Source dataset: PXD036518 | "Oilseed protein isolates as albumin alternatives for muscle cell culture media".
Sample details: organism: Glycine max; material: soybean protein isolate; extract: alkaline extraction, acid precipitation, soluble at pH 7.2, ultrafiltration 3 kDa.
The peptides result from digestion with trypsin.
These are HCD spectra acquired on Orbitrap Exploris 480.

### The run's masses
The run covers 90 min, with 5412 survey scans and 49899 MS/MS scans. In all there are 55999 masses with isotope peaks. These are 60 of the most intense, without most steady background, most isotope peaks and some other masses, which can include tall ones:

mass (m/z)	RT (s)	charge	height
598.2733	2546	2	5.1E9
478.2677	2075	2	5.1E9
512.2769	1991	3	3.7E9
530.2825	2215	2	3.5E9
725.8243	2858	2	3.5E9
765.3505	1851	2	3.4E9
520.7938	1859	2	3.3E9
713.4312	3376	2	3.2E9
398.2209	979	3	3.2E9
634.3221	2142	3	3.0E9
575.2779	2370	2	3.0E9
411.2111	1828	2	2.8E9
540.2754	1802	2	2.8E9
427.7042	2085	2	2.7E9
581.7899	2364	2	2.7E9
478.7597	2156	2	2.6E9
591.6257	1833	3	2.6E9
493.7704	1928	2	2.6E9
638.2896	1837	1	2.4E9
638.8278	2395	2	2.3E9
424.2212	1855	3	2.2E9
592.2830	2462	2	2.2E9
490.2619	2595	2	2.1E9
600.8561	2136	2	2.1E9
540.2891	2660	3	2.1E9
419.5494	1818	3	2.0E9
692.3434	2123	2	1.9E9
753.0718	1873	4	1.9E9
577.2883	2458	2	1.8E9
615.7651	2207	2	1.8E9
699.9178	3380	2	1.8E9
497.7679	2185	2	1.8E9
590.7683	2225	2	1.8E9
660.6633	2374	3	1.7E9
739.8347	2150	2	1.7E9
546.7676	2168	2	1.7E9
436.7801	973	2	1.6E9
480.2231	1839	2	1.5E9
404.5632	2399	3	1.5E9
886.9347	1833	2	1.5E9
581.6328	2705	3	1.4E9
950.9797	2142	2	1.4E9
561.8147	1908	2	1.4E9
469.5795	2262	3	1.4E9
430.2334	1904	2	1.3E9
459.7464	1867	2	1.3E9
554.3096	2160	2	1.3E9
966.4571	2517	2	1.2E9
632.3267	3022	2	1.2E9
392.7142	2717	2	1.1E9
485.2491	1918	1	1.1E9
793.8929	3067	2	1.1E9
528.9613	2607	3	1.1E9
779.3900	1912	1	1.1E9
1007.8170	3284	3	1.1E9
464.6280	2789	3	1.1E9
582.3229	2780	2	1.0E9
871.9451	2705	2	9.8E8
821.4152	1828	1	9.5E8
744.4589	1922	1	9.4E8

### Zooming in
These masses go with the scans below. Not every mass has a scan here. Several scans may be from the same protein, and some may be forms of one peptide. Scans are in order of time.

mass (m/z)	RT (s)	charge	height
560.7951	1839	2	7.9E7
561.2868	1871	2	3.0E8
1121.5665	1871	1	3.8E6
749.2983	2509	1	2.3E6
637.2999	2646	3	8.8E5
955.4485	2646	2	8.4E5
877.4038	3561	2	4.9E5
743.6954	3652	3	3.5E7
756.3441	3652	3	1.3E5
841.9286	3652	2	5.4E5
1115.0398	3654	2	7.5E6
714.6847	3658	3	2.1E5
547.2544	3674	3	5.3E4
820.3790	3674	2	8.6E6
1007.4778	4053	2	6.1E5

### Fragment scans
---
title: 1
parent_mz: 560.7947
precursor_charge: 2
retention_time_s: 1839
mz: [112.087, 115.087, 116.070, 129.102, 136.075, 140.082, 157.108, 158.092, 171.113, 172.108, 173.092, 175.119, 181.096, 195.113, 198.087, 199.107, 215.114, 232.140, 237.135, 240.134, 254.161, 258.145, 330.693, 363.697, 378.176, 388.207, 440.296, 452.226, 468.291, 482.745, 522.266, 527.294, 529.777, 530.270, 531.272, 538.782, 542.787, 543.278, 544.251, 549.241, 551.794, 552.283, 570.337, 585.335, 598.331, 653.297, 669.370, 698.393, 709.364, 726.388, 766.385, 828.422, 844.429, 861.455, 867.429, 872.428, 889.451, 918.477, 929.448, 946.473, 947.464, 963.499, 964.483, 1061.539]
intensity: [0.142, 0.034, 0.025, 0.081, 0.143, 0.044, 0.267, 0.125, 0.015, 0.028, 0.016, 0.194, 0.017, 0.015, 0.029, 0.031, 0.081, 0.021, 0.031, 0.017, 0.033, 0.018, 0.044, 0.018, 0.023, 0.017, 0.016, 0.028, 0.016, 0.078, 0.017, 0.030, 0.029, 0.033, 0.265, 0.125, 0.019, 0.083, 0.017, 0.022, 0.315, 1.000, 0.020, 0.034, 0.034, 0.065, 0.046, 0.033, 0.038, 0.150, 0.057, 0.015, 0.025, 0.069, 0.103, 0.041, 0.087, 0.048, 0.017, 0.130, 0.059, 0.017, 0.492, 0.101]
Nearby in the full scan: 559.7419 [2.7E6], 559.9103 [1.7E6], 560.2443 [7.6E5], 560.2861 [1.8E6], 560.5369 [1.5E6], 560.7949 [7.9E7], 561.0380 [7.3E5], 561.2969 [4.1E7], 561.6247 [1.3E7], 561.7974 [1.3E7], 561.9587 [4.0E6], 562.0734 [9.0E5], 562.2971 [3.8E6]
Peak labels:
- Imm-R-NH3, 112.087
- Imm-Y, 136.075
- y1-H2O, 157.108
- y1-NH3, 158.092
- int(PT-CO), 171.113
- y1, 175.119
- int(PT-H2O), 181.096
- int(PT), 199.107
- y2-NH3, 215.114
- y2, 232.140
- b2-NH3, 237.135
- b2, 254.161
- b7²⁺, 363.697
- y3-NH3, 378.176
- a4, 440.296
- y4, 452.226
- b4, 468.291
- y9²⁺, 482.745
- y5-NH3, 549.241
- p-H2O²⁺, 551.794
- p-NH3²⁺, 552.283
- y6, 653.297
- b6, 669.370
- a7, 698.393
- b7-NH3, 709.364
- b7, 726.388
- y7, 766.385
- a8, 861.455
- y8, 867.429
- b8-NH3, 872.428
- b8, 889.451
- a9, 918.477
- b9-NH3, 929.448
- b9, 946.473
- y9-NH3, 947.464
- y9, 964.483
Ranking:
1) RPTISNGYGR (confidence 99%)

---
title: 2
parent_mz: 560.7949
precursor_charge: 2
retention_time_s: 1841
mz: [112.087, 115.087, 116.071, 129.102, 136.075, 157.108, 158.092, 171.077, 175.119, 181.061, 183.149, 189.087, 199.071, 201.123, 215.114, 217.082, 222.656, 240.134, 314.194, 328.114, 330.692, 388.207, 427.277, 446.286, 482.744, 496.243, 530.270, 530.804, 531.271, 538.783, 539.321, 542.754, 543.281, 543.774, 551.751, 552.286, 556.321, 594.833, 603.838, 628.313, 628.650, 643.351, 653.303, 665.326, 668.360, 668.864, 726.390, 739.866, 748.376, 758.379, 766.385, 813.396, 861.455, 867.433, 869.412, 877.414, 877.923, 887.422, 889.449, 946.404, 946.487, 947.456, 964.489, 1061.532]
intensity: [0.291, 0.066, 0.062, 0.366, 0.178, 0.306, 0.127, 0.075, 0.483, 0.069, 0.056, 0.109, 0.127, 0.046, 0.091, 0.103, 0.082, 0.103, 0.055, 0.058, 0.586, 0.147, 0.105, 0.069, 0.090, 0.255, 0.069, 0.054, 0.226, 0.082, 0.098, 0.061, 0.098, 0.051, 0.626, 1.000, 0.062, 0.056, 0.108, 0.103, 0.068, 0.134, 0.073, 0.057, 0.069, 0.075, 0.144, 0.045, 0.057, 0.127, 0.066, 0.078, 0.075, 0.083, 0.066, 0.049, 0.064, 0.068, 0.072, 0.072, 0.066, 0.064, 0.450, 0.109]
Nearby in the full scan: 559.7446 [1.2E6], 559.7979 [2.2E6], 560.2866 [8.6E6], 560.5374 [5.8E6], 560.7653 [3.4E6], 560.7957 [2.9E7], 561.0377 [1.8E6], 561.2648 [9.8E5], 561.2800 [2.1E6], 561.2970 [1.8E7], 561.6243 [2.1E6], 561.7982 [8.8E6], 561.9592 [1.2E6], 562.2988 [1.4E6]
The same precursor as scan 1 and at about the same time. Shared peaks include that scan's b8, b9, y1, y6, y7, y8, y9 and y9²⁺.
Peak labels:
- Imm-R-NH3, 112.087
- Imm-Y, 136.075
- y1-H2O, 157.108
- y1-NH3, 158.092
- y1, 175.119
- y2-NH3, 215.114
- y9²⁺, 482.744
- p-NH3²⁺, 552.286
- y6, 653.303
- b7, 726.390
- y7-H2O, 748.376
- y7, 766.385
- a8, 861.455
- y8, 867.433
- b8, 889.449
- b9, 946.487
- y9-NH3, 947.456
- y9, 964.489
Ranking:
1) RPTISNGYGR (confidence 99%)

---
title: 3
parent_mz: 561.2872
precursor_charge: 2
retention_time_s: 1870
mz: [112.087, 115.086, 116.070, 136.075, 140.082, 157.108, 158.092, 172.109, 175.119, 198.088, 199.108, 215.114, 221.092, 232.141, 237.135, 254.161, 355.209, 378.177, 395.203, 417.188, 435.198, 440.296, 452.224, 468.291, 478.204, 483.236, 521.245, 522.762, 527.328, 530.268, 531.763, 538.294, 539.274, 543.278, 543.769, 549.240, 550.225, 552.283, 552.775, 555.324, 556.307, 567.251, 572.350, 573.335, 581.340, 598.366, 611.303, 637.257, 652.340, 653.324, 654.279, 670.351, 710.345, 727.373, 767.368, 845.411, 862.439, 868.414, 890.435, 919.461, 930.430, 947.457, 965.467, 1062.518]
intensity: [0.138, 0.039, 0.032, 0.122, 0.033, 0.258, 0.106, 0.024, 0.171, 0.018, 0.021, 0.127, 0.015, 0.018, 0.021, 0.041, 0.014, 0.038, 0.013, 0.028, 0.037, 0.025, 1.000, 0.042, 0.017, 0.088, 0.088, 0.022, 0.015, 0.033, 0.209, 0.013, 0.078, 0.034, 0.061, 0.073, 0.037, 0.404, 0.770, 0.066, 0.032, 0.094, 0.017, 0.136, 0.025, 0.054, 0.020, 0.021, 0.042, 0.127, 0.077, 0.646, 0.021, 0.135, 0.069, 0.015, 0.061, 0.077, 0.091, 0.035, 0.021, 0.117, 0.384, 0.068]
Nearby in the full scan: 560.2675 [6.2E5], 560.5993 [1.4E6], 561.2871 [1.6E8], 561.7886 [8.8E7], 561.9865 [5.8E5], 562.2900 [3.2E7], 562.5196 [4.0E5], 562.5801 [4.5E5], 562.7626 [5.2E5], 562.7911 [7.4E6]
Compared with scan 2, this peptide measures about 0.98 Da heavier. The peaks in common include scan 2's y1. Moved by the same mass: scan 2's b7 to 727.373, b8 to 890.435, b9 to 947.457, y6 to 654.279, y7 to 767.368.
Peak labels:
- Imm-R-NH3, 112.087
- Imm-Y, 136.075
- y1-H2O, 157.108
- y1-NH3, 158.092
- y1, 175.119
- int(PT), 199.108
- y2-NH3, 215.114
- int(GY), 221.092
- y2, 232.141
- b2-NH3, 237.135
- b2, 254.161
- b3, 355.209
- y3-NH3, 378.177
- y3, 395.203
- y4-NH3, 435.198
- a4, 440.296
- y4, 452.224
- b4, 468.291
- y9²⁺, 483.236
- a5, 527.328
- b5-NH3, 538.294
- y5-NH3, 550.225
- p-H2O²⁺, 552.283
- p-NH3²⁺, 552.775
- b5, 555.324
- y5, 567.251
- y6-NH3, 637.257
- b6-H2O, 652.340
- b6-NH3, 653.324
- y6, 654.279
- b6, 670.351
- b7-NH3, 710.345
- b7, 727.373
- y7, 767.368
- a8, 862.439
- y8, 868.414
- b8, 890.435
- a9, 919.461
- b9-NH3, 930.430
- b9, 947.457
- y9, 965.467
Ranking:
1) RPTISN(deam)GYGR (confidence 99%)

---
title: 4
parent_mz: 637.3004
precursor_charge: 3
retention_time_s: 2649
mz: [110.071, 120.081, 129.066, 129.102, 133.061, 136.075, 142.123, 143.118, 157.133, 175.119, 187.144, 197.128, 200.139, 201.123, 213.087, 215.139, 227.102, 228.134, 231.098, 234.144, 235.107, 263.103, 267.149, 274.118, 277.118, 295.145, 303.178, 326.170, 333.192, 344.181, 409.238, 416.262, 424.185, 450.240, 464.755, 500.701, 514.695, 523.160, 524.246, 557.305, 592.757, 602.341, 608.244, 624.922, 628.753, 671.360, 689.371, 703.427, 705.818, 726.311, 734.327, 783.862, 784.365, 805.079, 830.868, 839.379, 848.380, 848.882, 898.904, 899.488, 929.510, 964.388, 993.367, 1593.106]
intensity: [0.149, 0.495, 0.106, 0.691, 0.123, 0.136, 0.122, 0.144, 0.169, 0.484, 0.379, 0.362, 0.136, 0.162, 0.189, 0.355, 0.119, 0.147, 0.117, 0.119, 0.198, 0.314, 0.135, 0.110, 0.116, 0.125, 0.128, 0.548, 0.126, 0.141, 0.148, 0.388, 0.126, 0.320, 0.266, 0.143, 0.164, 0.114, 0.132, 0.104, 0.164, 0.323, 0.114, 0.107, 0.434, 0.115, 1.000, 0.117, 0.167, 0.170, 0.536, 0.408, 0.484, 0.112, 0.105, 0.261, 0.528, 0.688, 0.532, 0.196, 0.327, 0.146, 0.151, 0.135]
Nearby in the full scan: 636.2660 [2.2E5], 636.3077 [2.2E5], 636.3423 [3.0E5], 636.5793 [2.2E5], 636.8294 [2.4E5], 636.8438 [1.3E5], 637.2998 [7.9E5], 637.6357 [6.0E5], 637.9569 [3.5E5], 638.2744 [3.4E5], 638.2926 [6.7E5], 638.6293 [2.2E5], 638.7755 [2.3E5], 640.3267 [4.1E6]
Peak labels:
- y1, 175.119
- a2, 187.144
- b2-H2O, 197.128
- int(TE-H2O), 213.087
- b2, 215.139
- int(TE), 231.098
- int(SW), 274.118
- y2, 303.178
- b3-H2O, 326.170
- b3, 344.181
- y6²⁺, 409.238
- y3, 416.262
- y7-H2O²⁺, 464.755
- y4, 602.341
- y5-H2O, 671.360
- y5, 689.371
- y11²⁺, 705.818
- b7, 734.327
- y13²⁺, 783.862
- y13²⁺ M+1, 784.365
- y14-H2O²⁺, 839.379
- y14²⁺, 848.380
- y14²⁺ M+1, 848.882
- y15²⁺, 898.904
- b9, 964.388
Ranking:
1) LTEVGPDDDEKSWLQR plus a sodium ion in place of a proton (+21.982 Da), site not determined (confidence 90%)

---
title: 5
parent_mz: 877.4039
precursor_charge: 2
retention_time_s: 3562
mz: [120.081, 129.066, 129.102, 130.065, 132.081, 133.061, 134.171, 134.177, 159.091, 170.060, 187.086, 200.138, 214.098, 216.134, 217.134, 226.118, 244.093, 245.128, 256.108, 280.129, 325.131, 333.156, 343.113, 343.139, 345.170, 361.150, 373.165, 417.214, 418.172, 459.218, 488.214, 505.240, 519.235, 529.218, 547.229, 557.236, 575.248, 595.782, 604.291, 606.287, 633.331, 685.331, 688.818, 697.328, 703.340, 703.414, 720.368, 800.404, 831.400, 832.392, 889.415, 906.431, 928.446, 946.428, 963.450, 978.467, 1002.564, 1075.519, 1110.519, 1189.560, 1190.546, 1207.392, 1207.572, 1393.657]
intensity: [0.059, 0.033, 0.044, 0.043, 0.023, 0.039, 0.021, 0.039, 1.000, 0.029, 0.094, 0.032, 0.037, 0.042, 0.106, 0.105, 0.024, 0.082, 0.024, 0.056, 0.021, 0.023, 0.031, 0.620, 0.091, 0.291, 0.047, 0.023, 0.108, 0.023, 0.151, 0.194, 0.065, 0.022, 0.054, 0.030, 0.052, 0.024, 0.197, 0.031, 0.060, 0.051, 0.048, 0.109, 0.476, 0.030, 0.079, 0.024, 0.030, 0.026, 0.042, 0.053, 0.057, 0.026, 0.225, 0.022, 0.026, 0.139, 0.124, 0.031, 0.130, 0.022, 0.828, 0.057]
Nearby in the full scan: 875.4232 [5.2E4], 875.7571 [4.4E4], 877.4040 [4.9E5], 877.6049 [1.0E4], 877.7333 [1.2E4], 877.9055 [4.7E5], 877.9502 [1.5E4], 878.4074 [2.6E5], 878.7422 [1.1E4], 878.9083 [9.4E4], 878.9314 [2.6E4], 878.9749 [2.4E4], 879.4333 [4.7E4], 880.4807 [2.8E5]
Peak labels:
- Imm-F, 120.081
- y1, 133.061
- Imm-W, 159.091
- int(SK), 216.134
- int(PF-CO), 217.134
- int(PQ), 226.118
- int(GGE), 244.093
- int(PF), 245.128
- y2, 280.129
- a3, 333.156
- b3-H2O, 343.139
- int(WW-CO), 345.170
- b3, 361.150
- int(WW), 373.165
- y4-NH3, 488.214
- y4, 505.240
- a4, 519.235
- b4-H2O, 529.218
- b4, 547.229
- int(PFGGES), 575.248
- y11-NH3²⁺, 595.782
- y11²⁺, 604.291
- y5, 633.331
- y12-NH3²⁺, 688.818
- y12²⁺, 697.328
- y6-NH3, 703.340
- y6, 720.368
- y7-H2O, 831.400
- y8, 906.431
- y9-NH3, 946.428
- y9, 963.450
- y10, 1110.519
- y11-H2O, 1189.560
- y11-NH3, 1190.546
- y11, 1207.572
- y12, 1393.657
Ranking:
1) SSWWPFGGESKPQFN (confidence 99%)

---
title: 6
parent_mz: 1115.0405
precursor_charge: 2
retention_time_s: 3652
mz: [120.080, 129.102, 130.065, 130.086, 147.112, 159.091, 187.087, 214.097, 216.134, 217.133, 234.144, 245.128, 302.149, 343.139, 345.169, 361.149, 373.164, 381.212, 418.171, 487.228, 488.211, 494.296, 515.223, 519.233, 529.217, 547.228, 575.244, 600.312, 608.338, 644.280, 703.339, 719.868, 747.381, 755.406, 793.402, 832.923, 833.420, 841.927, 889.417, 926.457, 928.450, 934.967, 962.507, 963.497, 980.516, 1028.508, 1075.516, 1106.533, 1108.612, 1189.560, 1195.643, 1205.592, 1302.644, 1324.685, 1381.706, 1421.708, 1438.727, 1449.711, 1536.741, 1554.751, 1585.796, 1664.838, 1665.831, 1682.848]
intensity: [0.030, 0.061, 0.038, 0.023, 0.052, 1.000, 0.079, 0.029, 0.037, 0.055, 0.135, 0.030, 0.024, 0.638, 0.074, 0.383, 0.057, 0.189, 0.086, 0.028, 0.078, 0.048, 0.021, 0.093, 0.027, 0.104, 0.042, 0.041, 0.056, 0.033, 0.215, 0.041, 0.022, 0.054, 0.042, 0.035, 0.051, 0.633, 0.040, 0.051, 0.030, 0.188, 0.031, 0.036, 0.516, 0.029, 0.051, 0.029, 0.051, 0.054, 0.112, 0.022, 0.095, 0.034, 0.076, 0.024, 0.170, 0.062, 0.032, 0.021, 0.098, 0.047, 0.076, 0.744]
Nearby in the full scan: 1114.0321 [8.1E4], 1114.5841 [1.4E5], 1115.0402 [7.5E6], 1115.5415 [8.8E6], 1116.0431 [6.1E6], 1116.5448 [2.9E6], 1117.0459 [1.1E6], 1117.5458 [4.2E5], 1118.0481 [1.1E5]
Compared with scan 5, the neutral mass is about 475.27 Da heavier. Shared peaks include that scan's b3 and b4. Moved by the same mass: scan 5's y1 to 608.338 (y5 here), y2 to 755.406 (y6 here), y4 to 980.516 (y8 here), y5 to 1108.612 (y9 here), y6 to 1195.643 (y10 here).
Peak labels:
- Imm-F, 120.080
- y1-H2O, 129.102
- y1-NH3, 130.086
- y1, 147.112
- Imm-W, 159.091
- y2-H2O, 216.134
- int(PF-CO), 217.133
- y2, 234.144
- int(PF), 245.128
- int(PFG), 302.149
- b3-H2O, 343.139
- int(WW-CO), 345.169
- b3, 361.149
- int(WW), 373.164
- y3, 381.212
- int(PQFN), 487.228
- int(PFGGE), 488.211
- y4, 494.296
- a4, 519.233
- b4-H2O, 529.217
- b4, 547.228
- int(PFGGES), 575.244
- int(PQFNI), 600.312
- y5, 608.338
- b5, 644.280
- y13²⁺, 719.868
- int(PQFNIF), 747.381
- y6, 755.406
- y14²⁺, 793.402
- y15-H2O²⁺, 832.923
- y15-NH3²⁺, 833.420
- y15²⁺, 841.927
- y16-NH3²⁺, 926.457
- y16²⁺, 934.967
- y8-H2O, 962.507
- y8-NH3, 963.497
- y8, 980.516
- p-NH3²⁺, 1106.533
- y9, 1108.612
- y10, 1195.643
- y11, 1324.685
- y12, 1381.706
- y13-NH3, 1421.708
- y13, 1438.727
- y14, 1585.796
- y15-H2O, 1664.838
- y15-NH3, 1665.831
- y15, 1682.848
Ranking:
1) SSWWPFGGESKPQFNIFSK (confidence 99%)

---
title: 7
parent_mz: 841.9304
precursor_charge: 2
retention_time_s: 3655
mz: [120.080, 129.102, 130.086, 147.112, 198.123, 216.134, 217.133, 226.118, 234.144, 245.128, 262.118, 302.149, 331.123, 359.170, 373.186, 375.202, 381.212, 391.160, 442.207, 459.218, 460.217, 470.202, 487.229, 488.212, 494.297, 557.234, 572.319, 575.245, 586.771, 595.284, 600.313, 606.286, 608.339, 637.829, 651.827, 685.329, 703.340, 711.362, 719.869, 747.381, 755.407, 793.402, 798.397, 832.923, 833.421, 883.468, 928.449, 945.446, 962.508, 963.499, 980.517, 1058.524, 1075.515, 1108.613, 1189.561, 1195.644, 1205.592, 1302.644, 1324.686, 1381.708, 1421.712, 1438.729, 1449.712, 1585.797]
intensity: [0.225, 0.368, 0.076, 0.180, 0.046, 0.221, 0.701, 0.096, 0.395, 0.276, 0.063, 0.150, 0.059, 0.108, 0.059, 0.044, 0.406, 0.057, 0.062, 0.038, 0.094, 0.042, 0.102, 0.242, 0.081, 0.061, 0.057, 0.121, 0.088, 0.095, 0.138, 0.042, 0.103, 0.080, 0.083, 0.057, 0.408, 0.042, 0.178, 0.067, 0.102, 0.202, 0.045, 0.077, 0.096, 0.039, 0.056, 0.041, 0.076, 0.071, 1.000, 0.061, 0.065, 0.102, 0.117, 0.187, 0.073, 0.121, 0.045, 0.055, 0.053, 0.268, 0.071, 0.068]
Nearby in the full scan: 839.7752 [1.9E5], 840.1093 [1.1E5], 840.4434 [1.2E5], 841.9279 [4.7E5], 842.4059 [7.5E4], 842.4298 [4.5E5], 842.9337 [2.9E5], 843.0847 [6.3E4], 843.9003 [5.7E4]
Compared with scan 6, this peptide measures about 546.22 Da lighter. The peaks in common include that scan's y9, y10, y11, y12, y13, y13²⁺, y14 and y14²⁺.
Peak labels:
- Imm-F, 120.080
- y1-H2O, 129.102
- y1-NH3, 130.086
- y1, 147.112
- int(PQ-CO), 198.123
- y2-H2O, 216.134
- a2, 217.133
- int(PQ), 226.118
- y2, 234.144
- b2, 245.128
- int(FN), 262.118
- b3, 302.149
- int(GGES), 331.123
- b4, 359.170
- int(PQF), 373.186
- int(FNI), 375.202
- y3, 381.212
- int(FGGE), 391.160
- a5, 460.217
- b5-H2O, 470.202
- int(PQFN), 487.229
- b5, 488.212
- y4, 494.297
- b6-H2O, 557.234
- b6, 575.245
- b11-NH3²⁺, 586.771
- b11²⁺, 595.284
- int(PQFNI), 600.313
- y5, 608.339
- b12²⁺, 651.827
- b7-H2O, 685.329
- b7, 703.340
- y13²⁺, 719.869
- int(PQFNIF), 747.381
- y6, 755.407
- y14²⁺, 793.402
- p-H2O²⁺, 832.923
- p-NH3²⁺, 833.421
- y7, 883.468
- b9, 928.449
- y8-H2O, 962.508
- y8-NH3, 963.499
- y8, 980.517
- b10, 1075.515
- y9, 1108.613
- b11, 1189.561
- y10, 1195.644
- b12, 1302.644
- y11, 1324.686
- y12, 1381.708
- y13-NH3, 1421.712
- y13, 1438.729
- b13, 1449.712
- y14, 1585.797
Ranking:
1) PFGGESKPQFNIFSK (confidence 99%)

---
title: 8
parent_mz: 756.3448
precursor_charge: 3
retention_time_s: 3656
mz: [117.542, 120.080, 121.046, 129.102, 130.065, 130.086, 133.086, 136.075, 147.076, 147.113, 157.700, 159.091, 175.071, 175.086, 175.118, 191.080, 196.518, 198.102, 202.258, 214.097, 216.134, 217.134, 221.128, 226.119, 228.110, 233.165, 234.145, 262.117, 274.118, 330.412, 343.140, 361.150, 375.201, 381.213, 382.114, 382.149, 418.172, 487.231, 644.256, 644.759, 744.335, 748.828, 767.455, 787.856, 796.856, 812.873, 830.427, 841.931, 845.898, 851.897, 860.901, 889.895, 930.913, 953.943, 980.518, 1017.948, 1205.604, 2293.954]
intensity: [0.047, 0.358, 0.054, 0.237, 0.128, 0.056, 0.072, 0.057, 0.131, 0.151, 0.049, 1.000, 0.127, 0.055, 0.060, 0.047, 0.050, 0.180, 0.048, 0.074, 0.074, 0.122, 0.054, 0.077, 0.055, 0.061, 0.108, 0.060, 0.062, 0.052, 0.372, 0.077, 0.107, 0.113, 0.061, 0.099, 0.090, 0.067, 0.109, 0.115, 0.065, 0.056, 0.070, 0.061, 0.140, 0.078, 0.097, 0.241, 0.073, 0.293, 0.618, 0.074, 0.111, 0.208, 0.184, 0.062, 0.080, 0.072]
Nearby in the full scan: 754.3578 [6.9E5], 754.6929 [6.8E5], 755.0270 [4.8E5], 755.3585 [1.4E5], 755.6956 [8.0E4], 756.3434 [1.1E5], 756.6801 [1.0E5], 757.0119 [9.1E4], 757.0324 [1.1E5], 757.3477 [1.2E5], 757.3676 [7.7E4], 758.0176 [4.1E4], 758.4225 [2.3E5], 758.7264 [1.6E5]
Peak labels:
- Imm-F, 120.080
- y1-H2O, 129.102
- y1-NH3, 130.086
- a2, 147.076
- y1, 147.113
- Imm-W, 159.091
- b2, 175.071
- y2-H2O, 216.134
- int(PQ), 226.119
- y2, 234.145
- int(FN), 262.117
- int(SW), 274.118
- b3-H2O, 343.140
- b3, 361.150
- int(FNI), 375.201
- y3, 381.213
- int(PQFN), 487.231
- b11²⁺, 644.256
- b11²⁺ M+1, 644.759
- y15-H2O²⁺, 851.897
- y15²⁺, 860.901
- y16²⁺, 953.943
- y8, 980.518
Ranking:
1) SSWWPFGGESKPQFNIFSK and a calcium ion in place of two protons (+37.947 Da), position not fixed by the fragments (confidence 40%)

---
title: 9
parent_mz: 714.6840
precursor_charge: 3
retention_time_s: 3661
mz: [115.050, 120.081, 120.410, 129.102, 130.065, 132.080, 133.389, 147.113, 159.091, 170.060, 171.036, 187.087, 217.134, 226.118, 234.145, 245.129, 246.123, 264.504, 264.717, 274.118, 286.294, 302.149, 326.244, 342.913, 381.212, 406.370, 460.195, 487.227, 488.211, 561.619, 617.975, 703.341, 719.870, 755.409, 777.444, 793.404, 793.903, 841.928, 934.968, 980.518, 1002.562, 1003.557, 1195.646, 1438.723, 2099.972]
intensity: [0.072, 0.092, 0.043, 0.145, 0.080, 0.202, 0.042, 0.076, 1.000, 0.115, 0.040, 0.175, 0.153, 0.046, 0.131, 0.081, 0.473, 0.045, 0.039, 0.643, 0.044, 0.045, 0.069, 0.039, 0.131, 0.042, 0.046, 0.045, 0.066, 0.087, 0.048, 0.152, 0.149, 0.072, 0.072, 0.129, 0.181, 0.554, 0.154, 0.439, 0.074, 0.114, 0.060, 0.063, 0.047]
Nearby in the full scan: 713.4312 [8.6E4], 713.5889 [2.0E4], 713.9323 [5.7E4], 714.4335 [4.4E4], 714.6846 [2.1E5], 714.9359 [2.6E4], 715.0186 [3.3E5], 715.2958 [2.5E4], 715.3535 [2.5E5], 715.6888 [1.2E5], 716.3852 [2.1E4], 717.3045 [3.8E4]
Compared with scan 6, this peptide measures about 87.04 Da lighter. Shared peaks include that scan's y6, y8, y10, y13, y13²⁺, y14²⁺, y15²⁺ and y16²⁺. Shifted by that mass: that scan's b3 to 274.118 (b2 here), b4 to 460.195 (b3 here).
Peak labels:
- int(GG), 115.050
- Imm-F, 120.081
- y1-H2O, 129.102
- y1, 147.113
- Imm-W, 159.091
- int(PF-CO), 217.134
- int(PQ), 226.118
- y2, 234.145
- int(PF), 245.129
- a2, 246.123
- b2, 274.118
- int(PFG), 302.149
- y3, 381.212
- b3, 460.195
- int(PQFN), 487.227
- int(PFGGE), 488.211
- y15³⁺, 561.619
- y13²⁺, 719.870
- y6, 755.409
- y14²⁺, 793.404
- y14²⁺ M+1, 793.903
- y15²⁺, 841.928
- y16²⁺, 934.968
- y8, 980.518
- y10, 1195.646
- y13, 1438.723
Ranking:
1) SWWPFGGESKPQFNIFSK (confidence 99%)

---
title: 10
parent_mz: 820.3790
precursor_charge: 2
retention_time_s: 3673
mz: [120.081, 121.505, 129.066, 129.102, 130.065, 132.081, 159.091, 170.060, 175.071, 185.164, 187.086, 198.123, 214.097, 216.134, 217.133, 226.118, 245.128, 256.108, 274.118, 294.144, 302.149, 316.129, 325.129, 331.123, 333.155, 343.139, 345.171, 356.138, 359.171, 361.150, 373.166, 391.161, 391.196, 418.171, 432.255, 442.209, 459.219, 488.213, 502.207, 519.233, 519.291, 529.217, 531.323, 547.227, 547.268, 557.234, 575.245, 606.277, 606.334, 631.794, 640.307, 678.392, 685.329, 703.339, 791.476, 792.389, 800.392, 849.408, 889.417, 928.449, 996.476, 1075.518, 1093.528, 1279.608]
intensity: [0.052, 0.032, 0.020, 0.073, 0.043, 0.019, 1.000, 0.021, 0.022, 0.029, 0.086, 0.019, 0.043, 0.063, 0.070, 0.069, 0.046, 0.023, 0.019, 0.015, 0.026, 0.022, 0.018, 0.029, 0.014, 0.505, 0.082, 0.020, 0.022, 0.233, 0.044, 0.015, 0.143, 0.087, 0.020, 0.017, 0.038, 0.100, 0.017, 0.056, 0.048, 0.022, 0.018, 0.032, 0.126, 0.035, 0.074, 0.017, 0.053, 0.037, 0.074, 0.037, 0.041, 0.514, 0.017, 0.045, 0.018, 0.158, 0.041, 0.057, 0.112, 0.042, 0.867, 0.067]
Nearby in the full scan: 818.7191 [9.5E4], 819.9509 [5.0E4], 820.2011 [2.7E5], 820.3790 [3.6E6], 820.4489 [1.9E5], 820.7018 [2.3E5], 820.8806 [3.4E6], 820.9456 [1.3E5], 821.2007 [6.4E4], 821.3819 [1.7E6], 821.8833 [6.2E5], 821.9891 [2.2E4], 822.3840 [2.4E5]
Against scan 5, the neutral mass is about 114.05 Da lighter. Shared peaks include scan 5's b3 and b4. Shifted by that mass: that scan's y4 to 391.196 (y3 here), y5 to 519.291 (y4 here), y8 to 792.389 (y7 here), y9 to 849.408 (y8 here), y10 to 996.476 (y9 here).
Peak labels:
- Imm-F, 120.081
- Imm-W, 159.091
- b2, 175.071
- int(PQ-CO), 198.123
- int(SK), 216.134
- int(PF-CO), 217.133
- int(PQ), 226.118
- int(PF), 245.128
- int(SW-H2O), 256.108
- int(SW), 274.118
- y2, 294.144
- int(PFG), 302.149
- int(GGES), 331.123
- a3, 333.155
- b3-H2O, 343.139
- int(WW-CO), 345.171
- int(PFGG), 359.171
- b3, 361.150
- int(WW), 373.166
- int(FGGE), 391.161
- y3, 391.196
- int(PFGGE), 488.213
- a4, 519.233
- y4, 519.291
- b4-H2O, 529.217
- b4, 547.227
- y10²⁺, 547.268
- int(PFGGES), 575.245
- y11-NH3²⁺, 631.794
- y11²⁺, 640.307
- y7, 792.389
- y8, 849.408
- y9, 996.476
- y10-H2O, 1075.518
- y10, 1093.528
- y11, 1279.608
Ranking:
1) SSWWPFGGESKPQF (confidence 99%)

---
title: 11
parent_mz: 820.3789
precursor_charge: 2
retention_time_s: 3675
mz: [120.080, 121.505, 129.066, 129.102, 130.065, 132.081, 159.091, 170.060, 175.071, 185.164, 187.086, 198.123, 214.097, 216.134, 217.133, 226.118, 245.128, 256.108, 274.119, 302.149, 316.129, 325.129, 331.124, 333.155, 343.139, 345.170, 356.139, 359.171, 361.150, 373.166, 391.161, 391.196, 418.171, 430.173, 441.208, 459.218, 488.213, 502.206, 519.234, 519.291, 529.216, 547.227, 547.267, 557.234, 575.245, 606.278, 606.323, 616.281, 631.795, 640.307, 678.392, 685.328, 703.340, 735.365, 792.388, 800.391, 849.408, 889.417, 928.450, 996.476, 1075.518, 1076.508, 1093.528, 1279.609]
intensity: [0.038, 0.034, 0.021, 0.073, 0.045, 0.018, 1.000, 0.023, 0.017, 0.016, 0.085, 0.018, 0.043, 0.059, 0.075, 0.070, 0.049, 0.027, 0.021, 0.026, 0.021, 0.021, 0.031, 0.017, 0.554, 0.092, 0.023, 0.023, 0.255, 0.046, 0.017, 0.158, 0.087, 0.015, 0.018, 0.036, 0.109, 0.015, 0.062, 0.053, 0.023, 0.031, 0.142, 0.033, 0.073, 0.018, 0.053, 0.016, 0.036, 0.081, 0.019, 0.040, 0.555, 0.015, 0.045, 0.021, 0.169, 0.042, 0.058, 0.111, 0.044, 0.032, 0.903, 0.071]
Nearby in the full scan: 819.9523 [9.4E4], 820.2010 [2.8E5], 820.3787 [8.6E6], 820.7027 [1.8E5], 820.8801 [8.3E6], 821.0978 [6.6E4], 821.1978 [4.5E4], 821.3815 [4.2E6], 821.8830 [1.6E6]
The same precursor as scan 10 and at about the same time. Recurring here: scan 10's y4, y7, y8, y9, y10, y10²⁺, y11 and y11²⁺.
Peak labels:
- Imm-F, 120.080
- Imm-W, 159.091
- b2, 175.071
- int(PQ-CO), 198.123
- int(SK), 216.134
- int(PF-CO), 217.133
- int(PQ), 226.118
- int(PF), 245.128
- int(SW-H2O), 256.108
- int(SW), 274.119
- int(PFG), 302.149
- int(GGES), 331.124
- a3, 333.155
- b3-H2O, 343.139
- int(WW-CO), 345.170
- int(PFGG), 359.171
- b3, 361.150
- int(WW), 373.166
- int(FGGE), 391.161
- y3, 391.196
- int(PFGGE), 488.213
- a4, 519.234
- y4, 519.291
- b4-H2O, 529.216
- b4, 547.227
- y10²⁺, 547.267
- int(PFGGES), 575.245
- y5, 606.323
- b11-H2O²⁺, 616.281
- y11-NH3²⁺, 631.795
- y11²⁺, 640.307
- y6, 735.365
- y7, 792.388
- y8, 849.408
- y9, 996.476
- y10-H2O, 1075.518
- y10-NH3, 1076.508
- y10, 1093.528
- y11, 1279.609
Ranking:
1) SSWWPFGGESKPQF (confidence 99%)

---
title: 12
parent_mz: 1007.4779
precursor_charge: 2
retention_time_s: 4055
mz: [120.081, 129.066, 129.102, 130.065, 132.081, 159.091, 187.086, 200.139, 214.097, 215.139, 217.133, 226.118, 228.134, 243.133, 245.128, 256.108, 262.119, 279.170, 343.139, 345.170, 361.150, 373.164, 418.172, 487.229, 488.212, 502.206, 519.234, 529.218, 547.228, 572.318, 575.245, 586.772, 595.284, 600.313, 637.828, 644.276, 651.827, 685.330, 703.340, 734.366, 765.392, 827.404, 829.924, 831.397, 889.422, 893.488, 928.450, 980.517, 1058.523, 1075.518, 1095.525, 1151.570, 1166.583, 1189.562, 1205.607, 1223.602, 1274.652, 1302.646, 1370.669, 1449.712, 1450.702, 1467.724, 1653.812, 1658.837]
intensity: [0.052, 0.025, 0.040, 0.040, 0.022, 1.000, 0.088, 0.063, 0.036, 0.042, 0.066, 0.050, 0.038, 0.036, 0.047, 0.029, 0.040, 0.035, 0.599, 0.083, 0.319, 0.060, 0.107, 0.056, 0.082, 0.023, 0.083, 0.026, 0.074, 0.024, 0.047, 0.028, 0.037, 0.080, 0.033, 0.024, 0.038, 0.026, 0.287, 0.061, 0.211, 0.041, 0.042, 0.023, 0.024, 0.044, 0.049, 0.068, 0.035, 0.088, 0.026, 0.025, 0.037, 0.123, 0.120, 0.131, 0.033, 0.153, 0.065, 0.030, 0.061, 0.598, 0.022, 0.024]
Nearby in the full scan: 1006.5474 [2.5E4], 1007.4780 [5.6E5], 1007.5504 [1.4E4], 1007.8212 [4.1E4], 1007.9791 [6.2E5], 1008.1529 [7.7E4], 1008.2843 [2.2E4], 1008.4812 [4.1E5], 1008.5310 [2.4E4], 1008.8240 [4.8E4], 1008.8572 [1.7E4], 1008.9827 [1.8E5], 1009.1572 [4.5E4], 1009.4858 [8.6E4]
Compared with scan 6, this peptide measures about 215.13 Da lighter. The peaks in common include that scan's b3, b4 and b5. Moved by the same mass: scan 6's y4 to 279.170 (y2 here), y8 to 765.392 (y6 here), y9 to 893.488 (y7 here), y10 to 980.517 (y8 here), y12 to 1166.583 (y10 here).
Peak labels:
- Imm-F, 120.081
- Imm-W, 159.091
- int(NI-CO), 200.139
- int(PF-CO), 217.133
- int(PQ), 226.118
- int(NI), 228.134
- int(PF), 245.128
- int(FN), 262.119
- y2, 279.170
- b3-H2O, 343.139
- int(WW-CO), 345.170
- b3, 361.150
- int(WW), 373.164
- int(PQFN), 487.229
- int(PFGGE), 488.212
- a4, 519.234
- b4-H2O, 529.218
- b4, 547.228
- int(PFGGES), 575.245
- int(PQFNI), 600.313
- b5, 644.276
- y13²⁺, 734.366
- y6, 765.392
- y14²⁺, 827.404
- y7, 893.488
- y8, 980.517
- y10, 1166.583
- y11, 1223.602
- y12, 1370.669
- y13-H2O, 1449.712
- y13-NH3, 1450.702
- y13, 1467.724
- y14, 1653.812
Ranking:
1) SSWWPFGGESKPQFNIF (confidence 99%)

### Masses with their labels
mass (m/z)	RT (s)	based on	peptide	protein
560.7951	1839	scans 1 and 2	RPTISNGYGR	SBP
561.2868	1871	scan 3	RPTISN(deam)GYGR	SBP
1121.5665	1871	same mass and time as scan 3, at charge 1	RPTISN(deam)GYGR	SBP
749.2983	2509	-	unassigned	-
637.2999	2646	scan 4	LTEVGPDDDEKSWLQR plus a sodium ion in place of a proton (+21.982 Da), site not determined	SBP
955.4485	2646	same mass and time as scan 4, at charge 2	LTEVGPDDDEKSWLQR, carrying a sodium ion in place of a proton (+21.982 Da) at an undetermined site	SBP
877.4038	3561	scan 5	SSWWPFGGESKPQFN	SBP
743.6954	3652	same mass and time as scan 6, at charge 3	SSWWPFGGESKPQFNIFSK	SBP
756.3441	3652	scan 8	SSWWPFGGESKPQFNIFSK and a calcium ion in place of two protons (+37.947 Da), position not fixed by the fragments (only a guess)	SBP, if the peptide is right
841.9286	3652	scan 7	PFGGESKPQFNIFSK	SBP
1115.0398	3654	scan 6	SSWWPFGGESKPQFNIFSK	SBP
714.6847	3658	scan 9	SWWPFGGESKPQFNIFSK	SBP
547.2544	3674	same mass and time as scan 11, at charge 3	SSWWPFGGESKPQF	SBP
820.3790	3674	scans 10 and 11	SSWWPFGGESKPQF	SBP
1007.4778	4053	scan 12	SSWWPFGGESKPQFNIF	SBP

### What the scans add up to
- Scans 1, 2, 3, 4, 5, 6, 7, 9, 10, 11 and 12: 8 peptides of Sucrose-binding protein (SBP, Q04672). These scans cover residues 299-343 of its 524 residues. Scan 8 may belong here too.